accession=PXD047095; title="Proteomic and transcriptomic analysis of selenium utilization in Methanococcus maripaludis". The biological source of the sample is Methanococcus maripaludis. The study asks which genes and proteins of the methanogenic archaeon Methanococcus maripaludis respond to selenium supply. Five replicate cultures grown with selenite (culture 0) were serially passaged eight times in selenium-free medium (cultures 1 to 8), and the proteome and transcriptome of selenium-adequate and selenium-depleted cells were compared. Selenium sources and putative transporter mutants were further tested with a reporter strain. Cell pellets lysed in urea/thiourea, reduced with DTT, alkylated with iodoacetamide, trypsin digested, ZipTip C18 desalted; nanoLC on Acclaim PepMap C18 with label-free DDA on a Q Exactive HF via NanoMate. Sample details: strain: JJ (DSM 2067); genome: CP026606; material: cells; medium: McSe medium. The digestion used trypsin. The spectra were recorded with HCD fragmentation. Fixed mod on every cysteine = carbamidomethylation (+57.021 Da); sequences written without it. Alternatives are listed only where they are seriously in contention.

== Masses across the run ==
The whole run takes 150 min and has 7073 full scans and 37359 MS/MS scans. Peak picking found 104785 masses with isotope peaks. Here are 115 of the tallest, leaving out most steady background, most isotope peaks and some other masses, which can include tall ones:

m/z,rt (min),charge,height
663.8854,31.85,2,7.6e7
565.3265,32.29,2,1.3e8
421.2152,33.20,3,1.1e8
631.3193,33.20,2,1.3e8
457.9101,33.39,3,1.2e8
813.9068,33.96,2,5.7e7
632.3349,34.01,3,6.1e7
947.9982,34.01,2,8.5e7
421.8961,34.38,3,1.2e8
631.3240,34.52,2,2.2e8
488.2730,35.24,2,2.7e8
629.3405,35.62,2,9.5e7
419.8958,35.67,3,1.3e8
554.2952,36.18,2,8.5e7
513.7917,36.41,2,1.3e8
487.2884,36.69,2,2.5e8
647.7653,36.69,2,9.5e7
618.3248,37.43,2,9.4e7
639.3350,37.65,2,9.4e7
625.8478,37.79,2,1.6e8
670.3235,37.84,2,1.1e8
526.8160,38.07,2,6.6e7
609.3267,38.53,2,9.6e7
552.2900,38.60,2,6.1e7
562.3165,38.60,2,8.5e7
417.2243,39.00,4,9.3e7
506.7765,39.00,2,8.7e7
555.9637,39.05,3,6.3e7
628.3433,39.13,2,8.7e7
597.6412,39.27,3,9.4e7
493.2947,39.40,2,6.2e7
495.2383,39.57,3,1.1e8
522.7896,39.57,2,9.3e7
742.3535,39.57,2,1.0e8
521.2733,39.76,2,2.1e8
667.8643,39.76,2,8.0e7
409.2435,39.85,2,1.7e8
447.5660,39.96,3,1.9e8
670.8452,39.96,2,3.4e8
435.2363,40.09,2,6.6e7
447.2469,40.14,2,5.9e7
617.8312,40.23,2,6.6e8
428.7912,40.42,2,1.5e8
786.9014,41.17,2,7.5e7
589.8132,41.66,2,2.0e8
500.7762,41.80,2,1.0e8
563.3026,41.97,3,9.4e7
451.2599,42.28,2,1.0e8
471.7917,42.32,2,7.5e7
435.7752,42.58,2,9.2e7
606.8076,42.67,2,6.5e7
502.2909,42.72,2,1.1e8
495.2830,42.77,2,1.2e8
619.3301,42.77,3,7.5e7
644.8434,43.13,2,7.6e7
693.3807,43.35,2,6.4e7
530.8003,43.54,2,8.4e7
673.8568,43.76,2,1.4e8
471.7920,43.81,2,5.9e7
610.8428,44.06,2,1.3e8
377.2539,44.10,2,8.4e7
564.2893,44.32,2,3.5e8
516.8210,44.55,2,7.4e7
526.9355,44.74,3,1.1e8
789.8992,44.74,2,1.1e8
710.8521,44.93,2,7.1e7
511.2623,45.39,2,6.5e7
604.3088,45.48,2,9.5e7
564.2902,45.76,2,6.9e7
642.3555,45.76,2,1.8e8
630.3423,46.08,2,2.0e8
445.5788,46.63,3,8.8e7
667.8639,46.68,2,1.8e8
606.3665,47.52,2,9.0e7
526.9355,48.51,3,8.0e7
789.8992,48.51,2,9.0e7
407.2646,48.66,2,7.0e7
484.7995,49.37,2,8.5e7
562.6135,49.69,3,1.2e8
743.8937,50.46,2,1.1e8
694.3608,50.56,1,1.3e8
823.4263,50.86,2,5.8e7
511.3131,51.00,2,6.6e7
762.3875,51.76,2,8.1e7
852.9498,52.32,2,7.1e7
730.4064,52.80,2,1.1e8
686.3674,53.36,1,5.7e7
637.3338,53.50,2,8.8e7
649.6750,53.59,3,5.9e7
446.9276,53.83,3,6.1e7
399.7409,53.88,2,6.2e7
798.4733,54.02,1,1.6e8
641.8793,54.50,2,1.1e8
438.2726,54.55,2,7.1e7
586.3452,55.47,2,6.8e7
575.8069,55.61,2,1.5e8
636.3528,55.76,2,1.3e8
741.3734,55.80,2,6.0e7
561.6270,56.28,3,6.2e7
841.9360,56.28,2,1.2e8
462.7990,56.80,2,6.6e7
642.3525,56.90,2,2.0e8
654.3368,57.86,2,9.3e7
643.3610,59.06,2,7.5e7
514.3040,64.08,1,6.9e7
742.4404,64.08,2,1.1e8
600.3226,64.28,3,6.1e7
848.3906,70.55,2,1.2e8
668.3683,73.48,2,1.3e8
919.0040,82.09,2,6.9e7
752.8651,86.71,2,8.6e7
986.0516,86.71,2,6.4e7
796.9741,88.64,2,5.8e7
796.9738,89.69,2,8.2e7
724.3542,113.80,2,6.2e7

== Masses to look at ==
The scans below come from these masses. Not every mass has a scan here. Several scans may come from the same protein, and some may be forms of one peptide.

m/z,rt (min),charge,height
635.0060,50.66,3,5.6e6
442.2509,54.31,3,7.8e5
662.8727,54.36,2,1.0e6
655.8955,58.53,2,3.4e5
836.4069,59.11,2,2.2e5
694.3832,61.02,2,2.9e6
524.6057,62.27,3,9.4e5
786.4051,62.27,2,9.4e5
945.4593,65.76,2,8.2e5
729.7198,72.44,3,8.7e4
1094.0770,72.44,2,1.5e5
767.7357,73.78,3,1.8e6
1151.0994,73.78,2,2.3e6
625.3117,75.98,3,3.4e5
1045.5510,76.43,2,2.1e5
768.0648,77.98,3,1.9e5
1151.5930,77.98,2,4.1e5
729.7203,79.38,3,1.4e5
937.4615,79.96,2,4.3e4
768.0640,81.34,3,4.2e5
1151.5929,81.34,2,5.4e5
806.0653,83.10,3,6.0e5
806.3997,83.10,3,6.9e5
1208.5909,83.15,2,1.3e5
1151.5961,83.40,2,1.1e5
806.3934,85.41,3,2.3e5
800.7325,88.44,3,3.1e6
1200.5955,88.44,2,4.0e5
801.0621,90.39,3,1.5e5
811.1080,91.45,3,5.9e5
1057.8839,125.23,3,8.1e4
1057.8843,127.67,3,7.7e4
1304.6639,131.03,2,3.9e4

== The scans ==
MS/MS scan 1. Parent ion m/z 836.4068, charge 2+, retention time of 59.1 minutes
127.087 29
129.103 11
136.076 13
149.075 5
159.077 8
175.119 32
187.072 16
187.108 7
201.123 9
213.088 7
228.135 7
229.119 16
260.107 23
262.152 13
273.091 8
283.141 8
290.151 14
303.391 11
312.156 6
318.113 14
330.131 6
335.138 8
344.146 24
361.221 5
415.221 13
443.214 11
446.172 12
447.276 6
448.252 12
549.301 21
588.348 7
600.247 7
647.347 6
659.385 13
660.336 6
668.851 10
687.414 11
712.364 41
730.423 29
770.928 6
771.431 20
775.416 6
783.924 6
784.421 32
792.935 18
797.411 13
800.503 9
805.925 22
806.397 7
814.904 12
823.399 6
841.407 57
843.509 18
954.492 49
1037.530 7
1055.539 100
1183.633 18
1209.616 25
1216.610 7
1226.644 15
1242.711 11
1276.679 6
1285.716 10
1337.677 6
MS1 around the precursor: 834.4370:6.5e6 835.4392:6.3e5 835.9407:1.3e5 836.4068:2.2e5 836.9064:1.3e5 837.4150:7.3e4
Assignments:
y1 175.119
y2 262.152
y3 361.221
y4 448.252
y5 549.301
y6 712.364
y7 841.407
y8 954.492
y9 1055.539
y10 1226.644
b2 187.072
b3 318.113
b4 446.172
y7-H2O 823.399
y9-H2O 1037.530
y10-NH3 1209.616
y11-NH3 1337.677
y11-H2O^2 668.851
b5-NH3 600.247
a2 159.077
SV internal 187.108
MQ internal 260.107
Imm-Y 136.076
Call: DAMQK[Carbamyl]TIEYTSVSR, probability 90%
Protein: A-type ATP synthase subunit B (atpB, Q6LYE6)

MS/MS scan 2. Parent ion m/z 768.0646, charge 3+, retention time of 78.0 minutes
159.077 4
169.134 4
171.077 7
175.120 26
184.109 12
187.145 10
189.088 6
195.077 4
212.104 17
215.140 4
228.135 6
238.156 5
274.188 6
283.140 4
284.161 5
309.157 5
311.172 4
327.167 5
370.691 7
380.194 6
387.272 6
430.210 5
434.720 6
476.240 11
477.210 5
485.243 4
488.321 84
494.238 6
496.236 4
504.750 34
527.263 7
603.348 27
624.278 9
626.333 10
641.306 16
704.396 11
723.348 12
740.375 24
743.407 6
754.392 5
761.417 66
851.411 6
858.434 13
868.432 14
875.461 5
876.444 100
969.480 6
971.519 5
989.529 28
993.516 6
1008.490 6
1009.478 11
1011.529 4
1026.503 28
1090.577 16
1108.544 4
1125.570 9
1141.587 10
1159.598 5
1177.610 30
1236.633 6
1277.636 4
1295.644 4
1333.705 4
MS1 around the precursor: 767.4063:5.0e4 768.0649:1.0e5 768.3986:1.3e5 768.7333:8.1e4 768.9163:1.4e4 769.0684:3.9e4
Assignments:
y1 175.120
y2 274.188
y3 387.272
y4 488.321
y5 603.348
y6 704.396
y7 761.417
y8 876.444
y9 989.529
y10 1090.577
y11 1177.610
y13 1333.705
b2 212.104
b3 309.157
b5 494.238
b6 641.306
b7 740.375
b8 868.432
b9 969.480
b10 1026.503
b11 1125.570
y7-H2O 743.407
y8-H2O 858.434
y8-NH3^2 430.210
y9-H2O 971.519
y11-H2O 1159.598
b2-NH3 195.077
b5-NH3 477.210
b6-NH3 624.278
b7-NH3 723.348
b8-NH3 851.411
b10-H2O 1008.490
b10-NH3 1009.478
b11-NH3 1108.544
b13-H2O 1295.644
a2 184.109
TG internal 159.077
ST-H2O internal 171.077
TI-CO internal 187.145
ST internal 189.088
TI internal 215.140
VQ internal 228.135
PNA internal 283.140
PPNA internal 380.194
PPNAF internal 527.263
PPNAFV internal 626.333
Call: NPPNAFVQTGVSTIDGTN[Deamidated]TLVR, probability 98%
Protein: A-type ATP synthase subunit B (atpB, Q6LYE6)

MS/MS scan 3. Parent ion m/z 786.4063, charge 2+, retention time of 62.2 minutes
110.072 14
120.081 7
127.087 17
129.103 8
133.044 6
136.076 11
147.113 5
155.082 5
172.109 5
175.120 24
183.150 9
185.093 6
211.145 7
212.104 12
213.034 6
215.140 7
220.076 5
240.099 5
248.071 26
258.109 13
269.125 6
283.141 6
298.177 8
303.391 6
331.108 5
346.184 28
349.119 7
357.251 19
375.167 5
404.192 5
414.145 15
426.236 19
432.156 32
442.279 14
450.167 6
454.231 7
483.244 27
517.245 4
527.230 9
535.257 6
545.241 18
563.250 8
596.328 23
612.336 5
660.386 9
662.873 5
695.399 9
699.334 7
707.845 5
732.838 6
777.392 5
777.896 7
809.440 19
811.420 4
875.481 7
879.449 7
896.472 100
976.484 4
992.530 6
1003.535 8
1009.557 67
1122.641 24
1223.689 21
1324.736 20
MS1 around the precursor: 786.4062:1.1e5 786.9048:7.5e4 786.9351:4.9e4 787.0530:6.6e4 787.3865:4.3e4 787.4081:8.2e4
Assignments:
y1 175.120
y3 346.184
y4 483.244
y5 596.328
y6 695.399
y7 809.440
y8 896.472
y9 1009.557
y10 1122.641
y11 1223.689
y12 1324.736
y12^2 662.873
b2 248.071
b3 349.119
b4 450.167
b5 563.250
b9 976.484
y8-NH3 879.449
y9-NH3 992.530
b3-H2O 331.108
b4-H2O 432.156
b5-H2O 545.241
a2 220.076
a5 535.257
precursor-H2O^2 777.392
precursor-NH3^2 777.896
TL internal 215.140
Imm-H 110.072
Imm-C(cam) 133.044
Call: SCTTLISNVLHGNR, probability 99%
Protein: Proteasome subunit beta (psmB, Q6LZD4)

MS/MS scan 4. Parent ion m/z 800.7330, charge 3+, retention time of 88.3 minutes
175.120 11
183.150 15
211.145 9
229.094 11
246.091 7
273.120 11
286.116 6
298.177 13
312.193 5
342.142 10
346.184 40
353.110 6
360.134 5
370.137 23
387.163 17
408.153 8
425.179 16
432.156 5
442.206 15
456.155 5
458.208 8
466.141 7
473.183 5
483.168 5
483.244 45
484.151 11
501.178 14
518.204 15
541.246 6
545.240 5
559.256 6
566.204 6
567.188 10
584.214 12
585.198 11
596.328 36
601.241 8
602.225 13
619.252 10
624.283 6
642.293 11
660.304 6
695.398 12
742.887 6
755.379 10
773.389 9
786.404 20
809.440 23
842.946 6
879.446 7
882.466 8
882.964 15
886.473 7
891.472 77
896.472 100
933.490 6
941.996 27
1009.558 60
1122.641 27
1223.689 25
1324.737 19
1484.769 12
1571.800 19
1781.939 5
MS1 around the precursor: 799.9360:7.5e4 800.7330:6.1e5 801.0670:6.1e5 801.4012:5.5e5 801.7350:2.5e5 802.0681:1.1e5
Relative to scan 3, the neutral mass is about 828.38 Da heavier. Recurring here: scan 3's y5, y6, y7, y8, y9, y10, y11 and y12.
Assignments:
y1 175.120
y3 346.184
y4 483.244
y5 596.328
y6 695.398
y7 809.440
y8 896.472
y9 1009.558
y10 1122.641
y11 1223.689
y12 1324.737
y13 1484.769
y13^2 742.887
y14 1571.800
y14^2 786.404
y15^2 842.946
y16 1781.939
y16^2 891.472
y17^2 941.996
b3 273.120
b4 387.163
b5 518.204
b6 619.252
y8-NH3 879.446
y16-H2O^2 882.466
y16-NH3^2 882.964
y17-NH3^2 933.490
b4-NH3 370.137
b5-NH3 501.178
b6-H2O 601.241
b6-NH3 602.225
PL-CO internal 183.150
PL internal 211.145
NN internal 229.094
NM internal 246.091
GNN internal 286.116
PLS internal 298.177
TPL internal 312.193
NNM internal 360.134
PLSC internal 458.208
PLSCT internal 559.256
PLSCTT internal 660.304
Call: TGNNMTPLSCTTLISNVLHGNR, probability 99%
Protein: Proteasome subunit beta (psmB, Q6LZD4)

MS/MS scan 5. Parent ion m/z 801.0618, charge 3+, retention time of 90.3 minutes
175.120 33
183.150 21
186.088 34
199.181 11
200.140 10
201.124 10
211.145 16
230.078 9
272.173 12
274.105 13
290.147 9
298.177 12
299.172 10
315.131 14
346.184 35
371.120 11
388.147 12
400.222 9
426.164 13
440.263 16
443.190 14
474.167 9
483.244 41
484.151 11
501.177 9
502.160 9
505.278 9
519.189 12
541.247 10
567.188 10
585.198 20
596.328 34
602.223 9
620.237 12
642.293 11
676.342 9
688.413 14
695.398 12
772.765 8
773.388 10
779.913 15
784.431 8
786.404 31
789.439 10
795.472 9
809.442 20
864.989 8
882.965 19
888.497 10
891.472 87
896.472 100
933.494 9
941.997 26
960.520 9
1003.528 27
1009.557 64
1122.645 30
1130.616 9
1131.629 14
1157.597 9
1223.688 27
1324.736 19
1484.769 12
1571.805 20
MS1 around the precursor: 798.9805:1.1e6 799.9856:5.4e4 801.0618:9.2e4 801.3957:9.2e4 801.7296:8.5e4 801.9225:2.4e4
Compared with scan 4, the neutral mass is about 0.99 Da heavier. Shared peaks include that scan's y10, y11, y12, y13, y14, y14^2, y16^2 and y17^2. Moved by the same mass: scan 4's b3 to 274.105, b4 to 388.147, b5 to 519.189, b6 to 620.237.
Assignments:
y1 175.120
y3 346.184
y4 483.244
y5 596.328
y6 695.398
y7 809.442
y8 896.472
y9 1009.557
y9^2 505.278
y10 1122.645
y11 1223.688
y12 1324.736
y13 1484.769
y14 1571.805
y14^2 786.404
y16^2 891.472
y17^2 941.997
b3 274.105
b4 388.147
b5 519.189
b6 620.237
y16-NH3^2 882.965
b4-NH3 371.120
b5-H2O 501.177
b5-NH3 502.160
b6-H2O 602.223
PL-CO internal 183.150
LS internal 201.124
PL internal 211.145
N[Deamidated]N internal 230.078
PLS internal 298.177
Call: TGN[Deamidated]NMTPLSCTTLISNVLHGNR, probability 90%
Protein: Proteasome subunit beta (psmB, Q6LZD4)

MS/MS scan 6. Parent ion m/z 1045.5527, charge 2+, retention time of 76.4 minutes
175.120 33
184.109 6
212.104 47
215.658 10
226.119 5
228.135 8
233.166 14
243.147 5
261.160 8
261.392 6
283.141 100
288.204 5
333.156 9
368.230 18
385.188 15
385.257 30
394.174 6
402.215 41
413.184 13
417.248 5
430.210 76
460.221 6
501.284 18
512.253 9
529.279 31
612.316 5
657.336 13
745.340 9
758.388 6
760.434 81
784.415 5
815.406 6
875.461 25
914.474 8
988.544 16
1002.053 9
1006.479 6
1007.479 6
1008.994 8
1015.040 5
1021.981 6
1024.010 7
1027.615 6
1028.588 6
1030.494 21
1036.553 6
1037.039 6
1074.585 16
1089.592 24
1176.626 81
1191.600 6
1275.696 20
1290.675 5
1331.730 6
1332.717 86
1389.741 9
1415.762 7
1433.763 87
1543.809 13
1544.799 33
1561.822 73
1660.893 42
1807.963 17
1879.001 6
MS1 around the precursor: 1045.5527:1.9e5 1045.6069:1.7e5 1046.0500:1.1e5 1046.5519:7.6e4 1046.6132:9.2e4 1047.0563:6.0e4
Assignments:
y1 175.120
y7 760.434
y8 875.461
y9 988.544
y10 1089.592
y11 1176.626
y12 1275.696
y13 1332.717
y14 1433.763
y15 1561.822
y16 1660.893
y17 1807.963
y18 1879.001
b2 212.104
b3 283.141
b4 430.210
b5 529.279
b6 657.336
b7 758.388
b8 815.406
b9 914.474
y14-H2O 1415.762
y15-H2O 1543.809
y15-NH3 1544.799
b4-NH3 413.184
b5-NH3 512.253
a2 184.109
a4 402.215
a5 501.284
precursor-H2O^2 1036.553
precursor-NH3^2 1037.039
VQ internal 228.135
NAF internal 333.156
Call: PNAFVQTGVSTIDGTNTLVR, probability 98%
Protein: A-type ATP synthase subunit B (atpB, Q6LYE6)

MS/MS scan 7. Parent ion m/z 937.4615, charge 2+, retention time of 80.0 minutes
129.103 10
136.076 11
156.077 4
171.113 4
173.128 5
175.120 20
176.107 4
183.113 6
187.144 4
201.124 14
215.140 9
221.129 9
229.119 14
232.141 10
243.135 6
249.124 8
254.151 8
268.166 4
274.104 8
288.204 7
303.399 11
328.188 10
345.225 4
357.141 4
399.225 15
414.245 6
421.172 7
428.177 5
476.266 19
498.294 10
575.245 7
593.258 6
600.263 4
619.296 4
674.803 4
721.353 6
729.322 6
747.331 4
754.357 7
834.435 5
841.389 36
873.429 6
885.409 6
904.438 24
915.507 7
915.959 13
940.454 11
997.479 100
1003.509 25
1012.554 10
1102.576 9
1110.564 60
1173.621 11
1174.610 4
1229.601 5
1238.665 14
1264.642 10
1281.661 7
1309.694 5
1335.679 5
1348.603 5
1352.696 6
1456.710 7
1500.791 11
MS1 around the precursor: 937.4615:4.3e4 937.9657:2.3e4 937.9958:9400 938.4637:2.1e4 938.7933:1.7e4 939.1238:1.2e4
Assignments:
y1 175.120
y2 232.141
y3 345.225
y4 476.266
y6 754.357
y7 841.389
y8 940.454
y9 997.479
y10 1110.564
y11 1281.661
y12 1352.696
b2 249.124
b4 421.172
b6 593.258
y11-NH3 1264.642
y12-NH3 1335.679
b6-H2O 575.245
b7-NH3 747.331
a2 221.129
IG internal 171.113
TGD internal 274.104
Imm-Y 136.076
Call: FTGDTAK[Carbamyl]IGVSYDMLGR, probability 90%
Protein: A-type ATP synthase subunit B (atpB, Q6LYE6)

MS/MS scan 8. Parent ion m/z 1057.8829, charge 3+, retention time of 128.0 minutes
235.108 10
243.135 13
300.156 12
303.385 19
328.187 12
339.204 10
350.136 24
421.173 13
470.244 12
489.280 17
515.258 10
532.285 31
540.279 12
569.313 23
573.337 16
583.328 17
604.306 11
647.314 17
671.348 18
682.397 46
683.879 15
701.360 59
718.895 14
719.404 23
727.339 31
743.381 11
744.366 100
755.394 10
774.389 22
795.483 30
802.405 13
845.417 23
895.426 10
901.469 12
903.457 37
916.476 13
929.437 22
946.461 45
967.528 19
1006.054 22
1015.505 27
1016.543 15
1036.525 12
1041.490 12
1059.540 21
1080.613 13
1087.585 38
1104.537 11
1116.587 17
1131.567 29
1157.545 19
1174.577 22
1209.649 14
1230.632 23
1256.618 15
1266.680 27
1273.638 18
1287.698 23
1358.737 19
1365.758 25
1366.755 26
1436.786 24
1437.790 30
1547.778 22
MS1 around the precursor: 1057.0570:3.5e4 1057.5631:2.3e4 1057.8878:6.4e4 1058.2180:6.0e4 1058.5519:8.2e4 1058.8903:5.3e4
Assignments:
y21^2 1131.567
b4 339.204
b6 583.328
b7 682.397
b8 795.483
b10 967.528
b11 1080.613
b12 1209.649
b13 1266.680
Call: IAGPLMVIDGIEGIAYGE[Carboxy]IVDITTPNGDKR, probability 20% / IAGPLMVIDGIE[Carboxy]GIAYGEIVDITTPNGDKR, probability 5%
Localization is not certain.
Protein: A-type ATP synthase subunit B (atpB, Q6LYE6), if the peptide is right

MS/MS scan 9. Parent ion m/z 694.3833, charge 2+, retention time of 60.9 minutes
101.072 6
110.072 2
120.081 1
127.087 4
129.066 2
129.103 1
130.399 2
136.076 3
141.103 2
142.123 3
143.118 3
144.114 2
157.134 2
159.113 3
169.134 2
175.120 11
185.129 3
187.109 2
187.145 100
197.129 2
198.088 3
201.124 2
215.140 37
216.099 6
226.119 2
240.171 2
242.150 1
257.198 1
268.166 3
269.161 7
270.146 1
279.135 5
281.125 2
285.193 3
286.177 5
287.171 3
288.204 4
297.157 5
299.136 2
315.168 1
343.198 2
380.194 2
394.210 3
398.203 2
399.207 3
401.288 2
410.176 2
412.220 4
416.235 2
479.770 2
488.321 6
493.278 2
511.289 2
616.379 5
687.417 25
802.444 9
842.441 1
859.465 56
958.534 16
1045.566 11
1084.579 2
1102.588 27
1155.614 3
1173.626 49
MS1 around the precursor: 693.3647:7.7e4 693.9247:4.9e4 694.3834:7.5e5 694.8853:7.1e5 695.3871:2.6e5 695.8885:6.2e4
Assignments:
y1 175.120
y2 288.204
y3 401.288
y4 488.321
y5 616.379
y6 687.417
y7 802.444
y8 859.465
y9 958.534
y9^2 479.770
y10 1045.566
y11 1102.588
y12 1173.626
b2 215.140
b3 286.177
b4 343.198
y8-NH3 842.441
y11-H2O 1084.579
y12-H2O 1155.614
b2-H2O 197.129
b3-H2O 268.166
b5-H2O 412.220
b6-H2O 511.289
a2 187.145
AG internal 129.066
IA-CO internal 157.134
SV-CO internal 159.113
IA internal 185.129
SV internal 187.109
QS-H2O internal 198.088
SL internal 201.124
QS internal 216.099
IAG internal 242.150
AGSV internal 315.168
Imm-Q 101.072
Call: TIAGSVGDAQSLIR, probability 99%
Protein: Proteasome subunit beta (psmB, Q6LZD4)

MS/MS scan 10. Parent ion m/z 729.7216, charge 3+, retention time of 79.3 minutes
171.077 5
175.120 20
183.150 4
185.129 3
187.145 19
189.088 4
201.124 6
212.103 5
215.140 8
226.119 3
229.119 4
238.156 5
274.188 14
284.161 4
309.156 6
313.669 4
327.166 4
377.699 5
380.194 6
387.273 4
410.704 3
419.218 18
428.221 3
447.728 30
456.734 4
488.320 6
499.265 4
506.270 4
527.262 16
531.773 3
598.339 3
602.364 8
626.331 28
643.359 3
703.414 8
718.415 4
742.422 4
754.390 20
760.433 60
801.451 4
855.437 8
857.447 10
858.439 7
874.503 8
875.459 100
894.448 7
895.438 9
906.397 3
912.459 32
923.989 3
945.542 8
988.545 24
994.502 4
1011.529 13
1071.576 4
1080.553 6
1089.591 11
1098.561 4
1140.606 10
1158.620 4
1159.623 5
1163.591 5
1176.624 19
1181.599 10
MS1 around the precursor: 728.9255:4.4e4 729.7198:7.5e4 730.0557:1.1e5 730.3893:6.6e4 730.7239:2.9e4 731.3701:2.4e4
Against scan 6, this peptide measures about 97.05 Da heavier. Shared peaks include scan 6's y1, y7, y8, y9, y10 and y11. Moved by the same mass: scan 6's b2 to 309.156 (b3 here), b3 to 380.194 (b4 here), b4 to 527.262 (b5 here), b5 to 626.331 (b6 here), b6 to 754.390 (b7 here).
Assignments:
y1 175.120
y2 274.188
y3 387.273
y4 488.320
y5 602.364
y6 703.414
y7 760.433
y8 875.459
y9 988.545
y10 1089.591
y11 1176.624
b3 309.156
b4 380.194
b5 527.262
b6 626.331
b7 754.390
b8 855.437
b9 912.459
b10 1011.529
b11 1098.561
y7-H2O 742.422
y8-H2O 857.447
y8-NH3 858.439
y10-H2O 1071.576
y11-H2O 1158.620
b9-H2O 894.448
b9-NH3 895.438
b10-NH3 994.502
b11-H2O 1080.553
b12-H2O 1181.599
a5 499.265
a6 598.339
ST-H2O internal 171.077
TI-CO internal 187.145
ST internal 189.088
ID-CO internal 201.124
PN internal 212.103
TI internal 215.140
ID internal 229.119
y11-H2O+i 1159.623
Call: PPNAFVQTGVSTIDGTNTLVR, probability 99%
Protein: A-type ATP synthase subunit B (atpB, Q6LYE6)

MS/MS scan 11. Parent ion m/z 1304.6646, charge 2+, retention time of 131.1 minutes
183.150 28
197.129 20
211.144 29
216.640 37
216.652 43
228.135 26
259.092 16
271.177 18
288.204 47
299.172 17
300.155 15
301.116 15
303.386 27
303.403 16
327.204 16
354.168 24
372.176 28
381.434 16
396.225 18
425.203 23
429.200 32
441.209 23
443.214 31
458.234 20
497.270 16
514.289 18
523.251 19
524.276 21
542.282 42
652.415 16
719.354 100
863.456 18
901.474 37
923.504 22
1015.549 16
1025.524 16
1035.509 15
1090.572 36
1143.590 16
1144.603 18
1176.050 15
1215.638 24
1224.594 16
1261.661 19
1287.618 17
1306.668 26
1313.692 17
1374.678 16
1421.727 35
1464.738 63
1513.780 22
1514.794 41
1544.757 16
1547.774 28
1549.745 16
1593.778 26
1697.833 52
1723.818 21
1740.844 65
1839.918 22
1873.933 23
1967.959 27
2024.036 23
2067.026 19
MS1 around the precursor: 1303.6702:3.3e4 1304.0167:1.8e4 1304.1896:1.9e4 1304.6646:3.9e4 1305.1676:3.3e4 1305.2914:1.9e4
Assignments:
y7 863.456
y9 1090.572
y11 1306.668
y13 1464.738
y14 1593.778
y15 1740.844
y16 1839.918
y17 1967.959
y18 2067.026
b2 259.092
b3 372.176
b4 443.214
b5 542.282
b9 1015.549
b10 1144.603
y15-NH3 1723.818
y18-NH3^2 1025.524
b3-H2O 354.168
b4-H2O 425.203
b5-H2O 524.276
a5 514.289
VVQ internal 327.204
Call: EEIAVVQVFEGTSELNTSETK[Carbamyl]VR, probability 80%
Protein: A-type ATP synthase subunit B (atpB, Q6LYE6), if the peptide is right

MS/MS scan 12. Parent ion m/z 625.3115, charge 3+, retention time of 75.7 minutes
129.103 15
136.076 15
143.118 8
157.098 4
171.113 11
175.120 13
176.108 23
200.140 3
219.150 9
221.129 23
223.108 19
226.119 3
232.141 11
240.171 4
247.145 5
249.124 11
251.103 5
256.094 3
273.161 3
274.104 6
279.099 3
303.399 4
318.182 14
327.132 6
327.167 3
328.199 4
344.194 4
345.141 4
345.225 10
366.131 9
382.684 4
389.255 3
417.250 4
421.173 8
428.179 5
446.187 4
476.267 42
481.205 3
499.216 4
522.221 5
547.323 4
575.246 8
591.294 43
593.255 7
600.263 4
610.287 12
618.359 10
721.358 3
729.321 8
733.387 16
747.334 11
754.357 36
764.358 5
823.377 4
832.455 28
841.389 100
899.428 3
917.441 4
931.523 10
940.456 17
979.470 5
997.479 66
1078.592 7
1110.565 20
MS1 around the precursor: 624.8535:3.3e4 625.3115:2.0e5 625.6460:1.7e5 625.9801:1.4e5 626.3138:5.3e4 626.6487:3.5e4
The same neutral mass as scan 7, at another charge, but 4 min earlier. The peaks in common include scan 7's y2, y3, y4, y6, y7, y8, y9 and y10.
Assignments:
y1 175.120
y2 232.141
y3 345.225
y4 476.267
y5 591.294
y6 754.357
y7 841.389
y8 940.456
y9 997.479
y10 1110.565
b2 249.124
b4 421.173
b5 522.221
b6 593.255
b7 764.358
b7^2 382.684
y3-NH3 328.199
y7-H2O 823.377
y9-H2O 979.470
b6-H2O 575.246
b7-NH3 747.334
b9-NH3 917.441
a2 221.129
GV-CO internal 129.103
IG-CO internal 143.118
GV internal 157.098
IG internal 171.113
SY-CO internal 223.108
SY internal 251.103
TGD-H2O internal 256.094
TGD internal 274.104
YD internal 279.099
TAK[Carbamyl] internal 344.194
GDTA internal 345.141
SYD internal 366.131
Imm-Y 136.076
Call: FTGDTAK[Carbamyl]IGVSYDMLGR, probability 90%
Protein: A-type ATP synthase subunit B (atpB, Q6LYE6)

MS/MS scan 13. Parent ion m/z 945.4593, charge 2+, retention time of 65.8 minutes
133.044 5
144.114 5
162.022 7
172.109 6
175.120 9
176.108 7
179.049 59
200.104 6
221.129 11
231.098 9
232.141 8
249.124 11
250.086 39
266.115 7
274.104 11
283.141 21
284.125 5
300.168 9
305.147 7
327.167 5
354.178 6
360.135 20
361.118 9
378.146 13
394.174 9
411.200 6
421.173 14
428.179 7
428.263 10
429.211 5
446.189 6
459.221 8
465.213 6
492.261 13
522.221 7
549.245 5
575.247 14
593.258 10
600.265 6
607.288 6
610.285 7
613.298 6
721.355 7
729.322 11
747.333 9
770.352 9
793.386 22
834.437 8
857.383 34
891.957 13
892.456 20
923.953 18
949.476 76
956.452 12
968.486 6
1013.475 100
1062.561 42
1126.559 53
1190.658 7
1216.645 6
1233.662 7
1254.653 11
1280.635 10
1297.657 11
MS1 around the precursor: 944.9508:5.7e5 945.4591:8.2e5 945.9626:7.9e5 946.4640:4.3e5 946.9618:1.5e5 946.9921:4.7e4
Against scan 12, the neutral mass is about 15.99 Da heavier. Recurring here: scan 12's b2, b4, b5, b6, y1 and y2. Shifted by that mass: scan 12's y4 to 492.261, y5 to 607.288, y6 to 770.352, y7 to 857.383, y8 to 956.452.
Assignments:
y1 175.120
y2 232.141
y4 492.261
y5 607.288
y6 770.352
y7 857.383
y8 956.452
y9 1013.475
y10 1126.559
y11 1297.657
b2 249.124
b4 421.173
b5 522.221
b6 593.258
y4-CH4SO 428.263
y7-CH4SO 793.386
y8-CH4SO 892.456
y9-CH4SO 949.476
y10-CH4SO 1062.561
y11-CH4SO 1233.662
y11-NH3 1280.635
b6-H2O 575.247
b7-NH3 747.333
b9-NH3^2 459.221
a2 221.129
TGD internal 274.104
Call: FTGDTAK[Carbamyl]IGVSYDM[Oxidation]LGR, probability 90%
Protein: A-type ATP synthase subunit B (atpB, Q6LYE6)

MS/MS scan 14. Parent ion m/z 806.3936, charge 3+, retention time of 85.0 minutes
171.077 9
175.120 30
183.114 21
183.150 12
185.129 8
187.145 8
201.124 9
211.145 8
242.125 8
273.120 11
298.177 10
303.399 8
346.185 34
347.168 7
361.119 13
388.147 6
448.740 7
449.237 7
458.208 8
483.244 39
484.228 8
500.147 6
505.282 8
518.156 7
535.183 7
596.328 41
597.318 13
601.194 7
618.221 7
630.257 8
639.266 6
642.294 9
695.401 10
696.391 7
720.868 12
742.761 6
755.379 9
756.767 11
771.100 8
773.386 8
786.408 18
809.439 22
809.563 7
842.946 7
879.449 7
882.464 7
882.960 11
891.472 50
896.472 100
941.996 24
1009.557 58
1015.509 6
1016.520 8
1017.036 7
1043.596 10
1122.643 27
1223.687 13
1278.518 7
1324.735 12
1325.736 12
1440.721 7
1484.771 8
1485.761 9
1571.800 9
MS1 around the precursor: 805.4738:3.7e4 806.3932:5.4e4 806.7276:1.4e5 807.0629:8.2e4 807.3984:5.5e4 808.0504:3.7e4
Compared with scan 5, the neutral mass is about 16.00 Da heavier. Recurring here: that scan's y10, y11, y12, y13, y14, y14^2, y16^2 and y17^2. Moved by the same mass: that scan's b5 to 535.183.
Assignments:
y1 175.120
y3 346.185
y4 483.244
y4^2 242.125
y5 596.328
y6 695.401
y7 809.439
y8 896.472
y8^2 448.740
y9 1009.557
y9^2 505.282
y10 1122.643
y11 1223.687
y12 1324.735
y13 1484.771
y14 1571.800
y14^2 786.408
y15^2 842.946
y16^2 891.472
y17^2 941.996
y18^2 1015.509
b3 273.120
b4 388.147
b5 535.183
y8-NH3 879.449
y16-H2O^2 882.464
y16-NH3^2 882.960
b5-NH3 518.156
b6-H2O 618.221
LS-H2O internal 183.114
PL-CO internal 183.150
LS internal 201.124
PL internal 211.145
PLS internal 298.177
PLSC internal 458.208
y8^2+i 449.237
y12+i 1325.736
Call: TGNN[Deamidated]M[Oxidation]TPLSCTTLISNVLHGNR, probability 75% / TGN[Deamidated]NM[Oxidation]TPLSCTTLISNVLHGNR, probability 20%
Localization is not certain.
Protein: Proteasome subunit beta (psmB, Q6LZD4)

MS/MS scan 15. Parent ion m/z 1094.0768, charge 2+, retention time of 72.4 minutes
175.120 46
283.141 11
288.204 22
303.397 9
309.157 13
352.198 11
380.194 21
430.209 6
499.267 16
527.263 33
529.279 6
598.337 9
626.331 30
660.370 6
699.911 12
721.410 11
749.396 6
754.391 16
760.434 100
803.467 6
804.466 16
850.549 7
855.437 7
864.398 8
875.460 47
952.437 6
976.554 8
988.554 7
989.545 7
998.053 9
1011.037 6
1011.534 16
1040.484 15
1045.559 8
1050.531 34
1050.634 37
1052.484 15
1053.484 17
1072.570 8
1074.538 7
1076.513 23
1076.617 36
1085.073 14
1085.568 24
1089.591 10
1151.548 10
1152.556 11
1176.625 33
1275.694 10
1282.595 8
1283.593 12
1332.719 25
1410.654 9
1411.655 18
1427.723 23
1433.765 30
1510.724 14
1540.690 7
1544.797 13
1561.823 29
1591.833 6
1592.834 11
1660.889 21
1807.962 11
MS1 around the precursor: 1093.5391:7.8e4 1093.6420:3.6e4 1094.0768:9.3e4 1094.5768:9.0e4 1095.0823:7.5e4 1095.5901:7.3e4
Same neutral mass as scan 10, at another charge, but 7 min earlier. The peaks in common include scan 10's b8, b10, y1, y7, y8, y9, y10 and y11.
Assignments:
y1 175.120
y7 760.434
y8 875.460
y9 988.554
y10 1089.591
y11 1176.625
y12 1275.694
y13 1332.719
y14 1433.765
y15 1561.823
y16 1660.889
y17 1807.962
y20^2 1045.559
b3 309.157
b4 380.194
b5 527.263
b6 626.331
b7 754.391
b8 855.437
b10 1011.534
b14 1427.723
y10-NH3 1072.570
y15-NH3 1544.797
a4 352.198
a5 499.267
a6 598.337
precursor-H2O^2 1085.073
precursor-NH3^2 1085.568
PNA internal 283.141
PNAF internal 430.209
PNAFV internal 529.279
Call: PPNAFVQTGVSTIDGTNTLVR, probability 99%
Protein: A-type ATP synthase subunit B (atpB, Q6LYE6)

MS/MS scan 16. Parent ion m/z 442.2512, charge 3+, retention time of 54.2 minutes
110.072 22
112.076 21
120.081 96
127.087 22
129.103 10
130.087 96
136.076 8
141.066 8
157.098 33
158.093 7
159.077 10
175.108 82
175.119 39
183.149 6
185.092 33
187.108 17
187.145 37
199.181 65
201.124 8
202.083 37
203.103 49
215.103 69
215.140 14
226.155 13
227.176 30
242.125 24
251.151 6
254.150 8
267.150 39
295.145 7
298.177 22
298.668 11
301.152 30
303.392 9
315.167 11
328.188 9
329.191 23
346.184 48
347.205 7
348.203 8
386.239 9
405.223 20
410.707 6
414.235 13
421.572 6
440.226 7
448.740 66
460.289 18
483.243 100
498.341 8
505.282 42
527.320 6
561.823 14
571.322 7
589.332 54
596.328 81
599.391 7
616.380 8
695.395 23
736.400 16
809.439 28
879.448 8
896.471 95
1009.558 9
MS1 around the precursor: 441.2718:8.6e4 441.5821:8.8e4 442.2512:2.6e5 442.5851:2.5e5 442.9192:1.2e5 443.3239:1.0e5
Relative to scan 3, the neutral mass is about 247.07 Da lighter. Shared peaks include scan 3's y1, y3, y4, y5, y6, y7, y8 and y9. Moved by the same mass: scan 3's b4 to 203.103 (b2 here).
Assignments:
y1 175.119
y3 346.184
y4 483.243
y4^2 242.125
y5 596.328
y5^2 298.668
y6 695.395
y6^2 348.203
y7 809.439
y7^2 405.223
y8 896.471
y8^2 448.740
y9 1009.558
y9^2 505.282
y10^2 561.823
b2 203.103
y1-NH3 158.093
y8-NH3 879.448
y8-NH3^2 440.226
b2-H2O 185.092
b3-H2O 298.177
a2 175.108
TL-CO internal 187.145
LI-CO internal 199.181
IS internal 201.124
SN internal 202.083
TL internal 215.140
LI internal 227.176
LH internal 251.151
SNV internal 301.152
ISN internal 315.167
ISNV internal 414.235
Imm-H 110.072
Call: TTLISNVLHGNR, probability 99%
Protein: Proteasome subunit beta (psmB, Q6LZD4)

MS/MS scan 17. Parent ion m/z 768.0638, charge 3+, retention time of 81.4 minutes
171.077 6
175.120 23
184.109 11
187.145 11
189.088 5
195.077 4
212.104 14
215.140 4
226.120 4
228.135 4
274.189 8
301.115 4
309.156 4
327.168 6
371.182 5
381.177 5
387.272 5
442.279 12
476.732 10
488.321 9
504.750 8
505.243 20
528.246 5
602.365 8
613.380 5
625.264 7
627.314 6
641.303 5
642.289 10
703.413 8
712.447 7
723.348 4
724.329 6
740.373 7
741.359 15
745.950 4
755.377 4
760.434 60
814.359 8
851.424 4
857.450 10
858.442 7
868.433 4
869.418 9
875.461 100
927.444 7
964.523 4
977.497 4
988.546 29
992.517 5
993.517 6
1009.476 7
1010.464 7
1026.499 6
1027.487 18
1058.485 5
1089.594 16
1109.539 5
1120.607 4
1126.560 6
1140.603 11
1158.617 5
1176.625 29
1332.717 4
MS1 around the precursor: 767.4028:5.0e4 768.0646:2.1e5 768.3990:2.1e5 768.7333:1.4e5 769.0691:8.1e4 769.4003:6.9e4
The same precursor as scan 2, but 3 min later. A modification may sit on another residue here, which would move the fragments between the two sites. Recurring here: that scan's b2, b3, y1, y2, y3 and y4.
Assignments:
y1 175.120
y2 274.189
y3 387.272
y4 488.321
y5 602.365
y6 703.413
y7 760.434
y8 875.461
y9 988.546
y10 1089.594
y11 1176.625
y13 1332.717
b2 212.104
b3 309.156
b6 642.289
b7 741.359
b8 869.418
b10 1027.487
b11 1126.560
y8-H2O 857.450
y8-NH3 858.442
y11-H2O 1158.617
b2-NH3 195.077
b6-NH3 625.264
b7-H2O 723.348
b7-NH3 724.329
b10-H2O 1009.476
b10-NH3 1010.464
b11-NH3 1109.539
a2 184.109
ST-H2O internal 171.077
TI-CO internal 187.145
ST internal 189.088
TI internal 215.140
VQ internal 228.135
PPN[Deamidated]A internal 381.177
PPN[Deamidated]AF internal 528.246
PPN[Deamidated]AFV internal 627.314
Call: NPPN[Deamidated]AFVQTGVSTIDGTNTLVR, probability 95%
Protein: A-type ATP synthase subunit B (atpB, Q6LYE6)

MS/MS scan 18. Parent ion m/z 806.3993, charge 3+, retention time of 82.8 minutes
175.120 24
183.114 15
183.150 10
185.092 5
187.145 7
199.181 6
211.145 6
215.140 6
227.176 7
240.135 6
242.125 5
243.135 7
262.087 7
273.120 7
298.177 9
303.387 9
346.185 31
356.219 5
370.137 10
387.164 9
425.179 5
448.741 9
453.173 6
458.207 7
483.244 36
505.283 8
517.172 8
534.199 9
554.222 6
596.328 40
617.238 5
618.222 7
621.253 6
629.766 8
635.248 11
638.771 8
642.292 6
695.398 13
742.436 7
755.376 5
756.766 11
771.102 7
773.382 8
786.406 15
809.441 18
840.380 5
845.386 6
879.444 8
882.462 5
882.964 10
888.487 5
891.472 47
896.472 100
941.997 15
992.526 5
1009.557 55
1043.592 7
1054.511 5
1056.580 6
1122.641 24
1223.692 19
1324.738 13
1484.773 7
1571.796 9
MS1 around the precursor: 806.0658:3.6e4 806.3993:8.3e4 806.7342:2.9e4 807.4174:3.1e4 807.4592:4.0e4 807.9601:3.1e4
Assignments:
y1 175.120
y3 346.185
y4 483.244
y4^2 242.125
y5 596.328
y6 695.398
y7 809.441
y8 896.472
y8^2 448.741
y9 1009.557
y9^2 505.283
y10 1122.641
y11 1223.692
y12 1324.738
y13 1484.773
y14 1571.796
y14^2 786.406
y16^2 891.472
y17^2 941.997
b3 273.120
b4 387.164
b5 534.199
b6 635.248
b8 845.386
y8-NH3 879.444
y9-NH3 992.526
y16-H2O^2 882.462
y16-NH3^2 882.964
b4-NH3 370.137
b5-NH3 517.172
b6-H2O 617.238
b6-NH3 618.222
PL-CO internal 183.150
TL-CO internal 187.145
LI-CO internal 199.181
PL internal 211.145
TL internal 215.140
LI internal 227.176
NM[Oxidation] internal 262.087
PLS internal 298.177
PLSC internal 458.207
Call: TGNNM[Oxidation]TPLSCTTLISNVLHGNR picked at isotope +1, probability 99%
Protein: Proteasome subunit beta (psmB, Q6LZD4)

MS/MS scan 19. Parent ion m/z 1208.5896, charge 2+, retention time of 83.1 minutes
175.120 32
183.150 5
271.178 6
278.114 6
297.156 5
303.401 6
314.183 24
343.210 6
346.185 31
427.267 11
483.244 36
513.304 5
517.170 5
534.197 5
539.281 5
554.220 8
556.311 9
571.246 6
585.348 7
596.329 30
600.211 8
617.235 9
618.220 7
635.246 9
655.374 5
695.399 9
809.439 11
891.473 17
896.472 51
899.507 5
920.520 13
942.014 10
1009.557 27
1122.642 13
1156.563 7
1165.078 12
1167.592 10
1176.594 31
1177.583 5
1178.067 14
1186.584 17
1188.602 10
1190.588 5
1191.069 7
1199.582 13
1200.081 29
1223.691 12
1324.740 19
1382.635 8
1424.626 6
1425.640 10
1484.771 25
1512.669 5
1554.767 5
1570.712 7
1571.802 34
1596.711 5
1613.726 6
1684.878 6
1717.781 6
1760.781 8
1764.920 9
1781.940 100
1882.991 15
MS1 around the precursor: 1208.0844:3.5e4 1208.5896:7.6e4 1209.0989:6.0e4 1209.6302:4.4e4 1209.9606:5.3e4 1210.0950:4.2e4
Relative to scan 4, the neutral mass is about 15.99 Da heavier. Shared peaks include scan 4's y9, y10, y11, y12, y13, y14, y16 and y16^2. Shifted by that mass: that scan's b5 to 534.197, b6 to 635.246.
Assignments:
y1 175.120
y3 346.185
y4 483.244
y5 596.329
y6 695.399
y7 809.439
y8 896.472
y9 1009.557
y10 1122.642
y11 1223.691
y12 1324.740
y13 1484.771
y14 1571.802
y15 1684.878
y16 1781.940
y16^2 891.473
y17 1882.991
b5 534.197
b6 635.246
y14-NH3 1554.767
y16-NH3 1764.920
b5-NH3 517.170
b6-CH4SO 571.246
b6-H2O 617.235
b6-NH3 618.220
precursor-CH4SO^2 1176.594
precursor-H2O^2 1199.582
precursor-NH3^2 1200.081
Call: TGNNM[Oxidation]TPLSCTTLISNVLHGNR, probability 99%
Protein: Proteasome subunit beta (psmB, Q6LZD4)

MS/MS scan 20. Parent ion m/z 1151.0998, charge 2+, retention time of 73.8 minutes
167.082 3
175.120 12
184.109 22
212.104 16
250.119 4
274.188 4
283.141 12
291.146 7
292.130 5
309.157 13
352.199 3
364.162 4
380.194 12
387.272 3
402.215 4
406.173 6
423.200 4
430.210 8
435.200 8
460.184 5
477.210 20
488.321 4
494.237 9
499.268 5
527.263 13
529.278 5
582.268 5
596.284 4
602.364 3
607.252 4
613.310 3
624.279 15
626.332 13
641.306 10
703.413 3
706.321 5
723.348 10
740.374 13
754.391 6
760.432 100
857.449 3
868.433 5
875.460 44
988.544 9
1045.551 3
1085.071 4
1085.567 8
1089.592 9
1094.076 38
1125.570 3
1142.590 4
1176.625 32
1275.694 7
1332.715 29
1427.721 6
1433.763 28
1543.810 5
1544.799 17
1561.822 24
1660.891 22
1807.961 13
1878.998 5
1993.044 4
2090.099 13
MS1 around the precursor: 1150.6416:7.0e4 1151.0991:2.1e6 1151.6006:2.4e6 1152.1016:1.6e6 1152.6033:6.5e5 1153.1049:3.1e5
Against scan 17, this peptide measures about 0.98 Da lighter. Shared peaks include that scan's y5, y6, y7, y8, y9, y10, y11 and y13. Shifted by that mass: scan 17's b6 to 641.306, b7 to 740.374, b8 to 868.433, b11 to 1125.570.
Assignments:
y1 175.120
y2 274.188
y3 387.272
y4 488.321
y5 602.364
y6 703.413
y7 760.432
y8 875.460
y9 988.544
y10 1089.592
y11 1176.625
y12 1275.694
y13 1332.715
y14 1433.763
y15 1561.822
y16 1660.891
y17 1807.961
y18 1878.998
y19 1993.044
y20 2090.099
y20^2 1045.551
y21^2 1094.076
b2 212.104
b3 309.157
b4 423.200
b5 494.237
b6 641.306
b7 740.374
b8 868.433
b11 1125.570
y8-H2O 857.449
y15-H2O 1543.810
y15-NH3 1544.799
y21-H2O^2 1085.071
y21-NH3^2 1085.567
b3-H2O 291.146
b3-NH3 292.130
b4-NH3 406.173
b5-NH3 477.210
b6-NH3 624.279
b7-NH3 723.348
a2 184.109
a6 613.310
precursor-NH3^2 1142.590
PNA internal 283.141
PPNA internal 380.194
PNAF internal 430.210
PPNAF internal 527.263
PNAFV internal 529.278
PPNAFV internal 626.332
Call: NPPNAFVQTGVSTIDGTNTLVR, probability 99%
Protein: A-type ATP synthase subunit B (atpB, Q6LYE6)

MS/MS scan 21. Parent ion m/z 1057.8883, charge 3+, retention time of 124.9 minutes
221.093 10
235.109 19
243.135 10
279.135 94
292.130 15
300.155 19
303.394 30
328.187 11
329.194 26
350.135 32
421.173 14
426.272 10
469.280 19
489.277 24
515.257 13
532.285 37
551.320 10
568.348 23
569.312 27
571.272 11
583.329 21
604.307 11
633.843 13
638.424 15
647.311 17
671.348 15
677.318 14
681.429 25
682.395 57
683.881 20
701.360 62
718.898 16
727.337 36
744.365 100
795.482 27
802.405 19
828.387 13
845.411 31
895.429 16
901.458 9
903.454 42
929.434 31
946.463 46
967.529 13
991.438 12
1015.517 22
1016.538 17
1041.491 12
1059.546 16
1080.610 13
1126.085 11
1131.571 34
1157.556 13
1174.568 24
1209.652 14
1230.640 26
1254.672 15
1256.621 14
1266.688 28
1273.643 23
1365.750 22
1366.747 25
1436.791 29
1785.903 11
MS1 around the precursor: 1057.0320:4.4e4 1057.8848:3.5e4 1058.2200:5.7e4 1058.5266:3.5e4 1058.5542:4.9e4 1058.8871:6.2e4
Assignments: no assignments
Call: unassigned

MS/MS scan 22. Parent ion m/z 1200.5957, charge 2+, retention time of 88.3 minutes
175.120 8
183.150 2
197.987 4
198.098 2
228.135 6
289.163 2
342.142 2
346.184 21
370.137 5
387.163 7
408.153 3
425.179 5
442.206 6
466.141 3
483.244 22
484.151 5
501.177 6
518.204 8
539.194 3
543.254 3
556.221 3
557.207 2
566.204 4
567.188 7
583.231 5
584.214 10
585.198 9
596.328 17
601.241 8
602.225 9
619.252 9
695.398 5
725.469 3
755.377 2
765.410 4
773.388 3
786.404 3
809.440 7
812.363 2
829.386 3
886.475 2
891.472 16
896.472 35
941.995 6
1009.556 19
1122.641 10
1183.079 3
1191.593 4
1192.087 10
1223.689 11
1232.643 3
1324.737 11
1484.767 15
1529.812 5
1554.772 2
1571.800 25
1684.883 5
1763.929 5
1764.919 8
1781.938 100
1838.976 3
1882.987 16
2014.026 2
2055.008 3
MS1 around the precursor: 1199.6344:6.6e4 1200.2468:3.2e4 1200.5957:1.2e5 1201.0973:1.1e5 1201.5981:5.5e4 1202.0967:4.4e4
Same neutral mass as scan 4, in a different charge state and at about the same time. Recurring here: that scan's y11, y12, y13, y14, y14^2, y16, y16^2 and y17^2.
Assignments:
y1 175.120
y2 289.163
y3 346.184
y4 483.244
y5 596.328
y6 695.398
y7 809.440
y8 896.472
y9 1009.556
y10 1122.641
y11 1223.689
y12 1324.737
y13 1484.767
y14 1571.800
y14^2 786.404
y15 1684.883
y16 1781.938
y16^2 891.472
y17 1882.987
y17^2 941.995
y18 2014.026
b4 387.163
b5 518.204
b6 619.252
b8 829.386
b19 2055.008
y14-NH3 1554.772
y16-H2O 1763.929
y16-NH3 1764.919
b4-NH3 370.137
b5-NH3 501.177
b6-H2O 601.241
b6-NH3 602.225
b8-NH3 812.363
precursor-H2O^2 1191.593
precursor-NH3^2 1192.087
Call: TGNNMTPLSCTTLISNVLHGNR, probability 99%
Protein: Proteasome subunit beta (psmB, Q6LZD4)

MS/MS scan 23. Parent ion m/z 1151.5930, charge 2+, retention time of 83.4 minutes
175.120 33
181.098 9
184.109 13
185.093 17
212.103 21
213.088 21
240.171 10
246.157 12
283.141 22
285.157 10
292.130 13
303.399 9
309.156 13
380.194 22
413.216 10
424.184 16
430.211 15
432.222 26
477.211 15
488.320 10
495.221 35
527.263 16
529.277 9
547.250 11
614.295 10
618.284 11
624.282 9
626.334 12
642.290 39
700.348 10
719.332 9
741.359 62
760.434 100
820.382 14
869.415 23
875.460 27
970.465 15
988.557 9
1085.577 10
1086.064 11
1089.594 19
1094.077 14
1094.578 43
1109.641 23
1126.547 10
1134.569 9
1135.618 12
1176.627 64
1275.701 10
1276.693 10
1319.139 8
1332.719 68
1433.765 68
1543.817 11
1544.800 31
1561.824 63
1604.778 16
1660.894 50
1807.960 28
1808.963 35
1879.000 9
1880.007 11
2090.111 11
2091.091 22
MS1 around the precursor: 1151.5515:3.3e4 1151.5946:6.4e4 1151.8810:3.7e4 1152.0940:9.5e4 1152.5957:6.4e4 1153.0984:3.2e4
Same neutral mass as scan 17, at another charge, but 2 min later. A modification may sit on another residue here, which would move the fragments between the two sites. Recurring here: scan 17's b11, y1, y4, y7, y8, y10, y11 and y13.
Assignments:
y1 175.120
y4 488.320
y7 760.434
y8 875.460
y10 1089.594
y11 1176.627
y12 1275.701
y13 1332.719
y14 1433.765
y15 1561.824
y16 1660.894
y17 1807.960
y18 1879.000
y20 2090.111
y21^2 1094.077
b2 213.088
b4 424.184
b5 495.221
b6 642.290
b7 741.359
b8 869.415
b9 970.465
b11 1126.547
y15-H2O 1543.817
y15-NH3 1544.800
b3-H2O 292.130
b5-H2O 477.211
b6-H2O 624.282
a2 185.093
a6 614.295
PN-CO internal 184.109
PN internal 212.103
PNA internal 283.141
PPN internal 309.156
PPNA internal 380.194
PNAF internal 430.211
PPNAF internal 527.263
PNAFV internal 529.277
PPNAFV internal 626.334
y17+i 1808.963
y18+i 1880.007
Call: N[Deamidated]PPNAFVQTGVSTIDGTNTLVR, probability 55% / NPPN[Deamidated]AFVQTGVSTIDGTNTLVR, probability 45%
Localization is not certain.
Protein: A-type ATP synthase subunit B (atpB, Q6LYE6)

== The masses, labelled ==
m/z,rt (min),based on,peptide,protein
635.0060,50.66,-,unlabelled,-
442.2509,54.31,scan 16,TTLISNVLHGNR,psmB
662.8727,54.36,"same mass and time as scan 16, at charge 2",TTLISNVLHGNR,psmB
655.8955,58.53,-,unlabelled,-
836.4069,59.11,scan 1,DAMQK[Carbamyl]TIEYTSVSR,atpB
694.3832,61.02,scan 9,TIAGSVGDAQSLIR,psmB
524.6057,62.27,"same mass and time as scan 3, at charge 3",SCTTLISNVLHGNR,psmB
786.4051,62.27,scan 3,SCTTLISNVLHGNR,psmB
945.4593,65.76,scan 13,FTGDTAK[Carbamyl]IGVSYDM[Oxidation]LGR,atpB
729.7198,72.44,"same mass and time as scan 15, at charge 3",PPNAFVQTGVSTIDGTNTLVR,atpB
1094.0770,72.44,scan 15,PPNAFVQTGVSTIDGTNTLVR,atpB
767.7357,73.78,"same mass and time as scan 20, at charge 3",NPPNAFVQTGVSTIDGTNTLVR,atpB
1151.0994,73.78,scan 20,NPPNAFVQTGVSTIDGTNTLVR,atpB
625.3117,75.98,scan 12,FTGDTAK[Carbamyl]IGVSYDMLGR,atpB
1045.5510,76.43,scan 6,PNAFVQTGVSTIDGTNTLVR,atpB
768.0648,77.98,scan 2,NPPNAFVQTGVSTIDGTN[Deamidated]TLVR,atpB
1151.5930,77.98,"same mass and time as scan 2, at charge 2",NPPNAFVQTGVSTIDGTN[Deamidated]TLVR,atpB
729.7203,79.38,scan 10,PPNAFVQTGVSTIDGTNTLVR,atpB
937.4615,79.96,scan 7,FTGDTAK[Carbamyl]IGVSYDMLGR,atpB
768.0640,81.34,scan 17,NPPN[Deamidated]AFVQTGVSTIDGTNTLVR,atpB
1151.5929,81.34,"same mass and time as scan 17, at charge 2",NPPN[Deamidated]AFVQTGVSTIDGTNTLVR,atpB
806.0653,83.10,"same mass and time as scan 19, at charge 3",TGNNM[Oxidation]TPLSCTTLISNVLHGNR,psmB
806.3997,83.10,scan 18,TGNNM[Oxidation]TPLSCTTLISNVLHGNR picked at isotope +1,psmB
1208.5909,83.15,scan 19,TGNNM[Oxidation]TPLSCTTLISNVLHGNR,psmB
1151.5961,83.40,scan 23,N[Deamidated]PPNAFVQTGVSTIDGTNTLVR (site uncertain),atpB
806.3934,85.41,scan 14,TGNN[Deamidated]M[Oxidation]TPLSCTTLISNVLHGNR (site uncertain),psmB
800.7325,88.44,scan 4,TGNNMTPLSCTTLISNVLHGNR,psmB
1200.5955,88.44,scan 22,TGNNMTPLSCTTLISNVLHGNR,psmB
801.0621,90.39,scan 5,TGN[Deamidated]NMTPLSCTTLISNVLHGNR,psmB
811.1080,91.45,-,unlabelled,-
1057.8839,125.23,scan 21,unlabelled,-
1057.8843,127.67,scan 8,IAGPLMVIDGIEGIAYGE[Carboxy]IVDITTPNGDKR (only a guess),"atpB, if the peptide is right"
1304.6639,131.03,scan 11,EEIAVVQVFEGTSELNTSETK[Carbamyl]VR (uncertain),"atpB, if the peptide is right"

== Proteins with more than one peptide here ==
- Scans 1, 2, 6, 7, 10, 12, 13, 15, 17, 20 and 23: 5 peptides of A-type ATP synthase subunit B (atpB, Q6LYE6). These scans cover residues 2-15, 77-93 and 127-148 of its 462 residues. Scans 8 and 11 may belong here too.
- Scans 3, 4, 5, 9, 14, 16, 18, 19 and 22: 4 peptides of Proteasome subunit beta (psmB, Q6LZD4). These scans cover residues 58-71 and 84-105 of its 219 residues.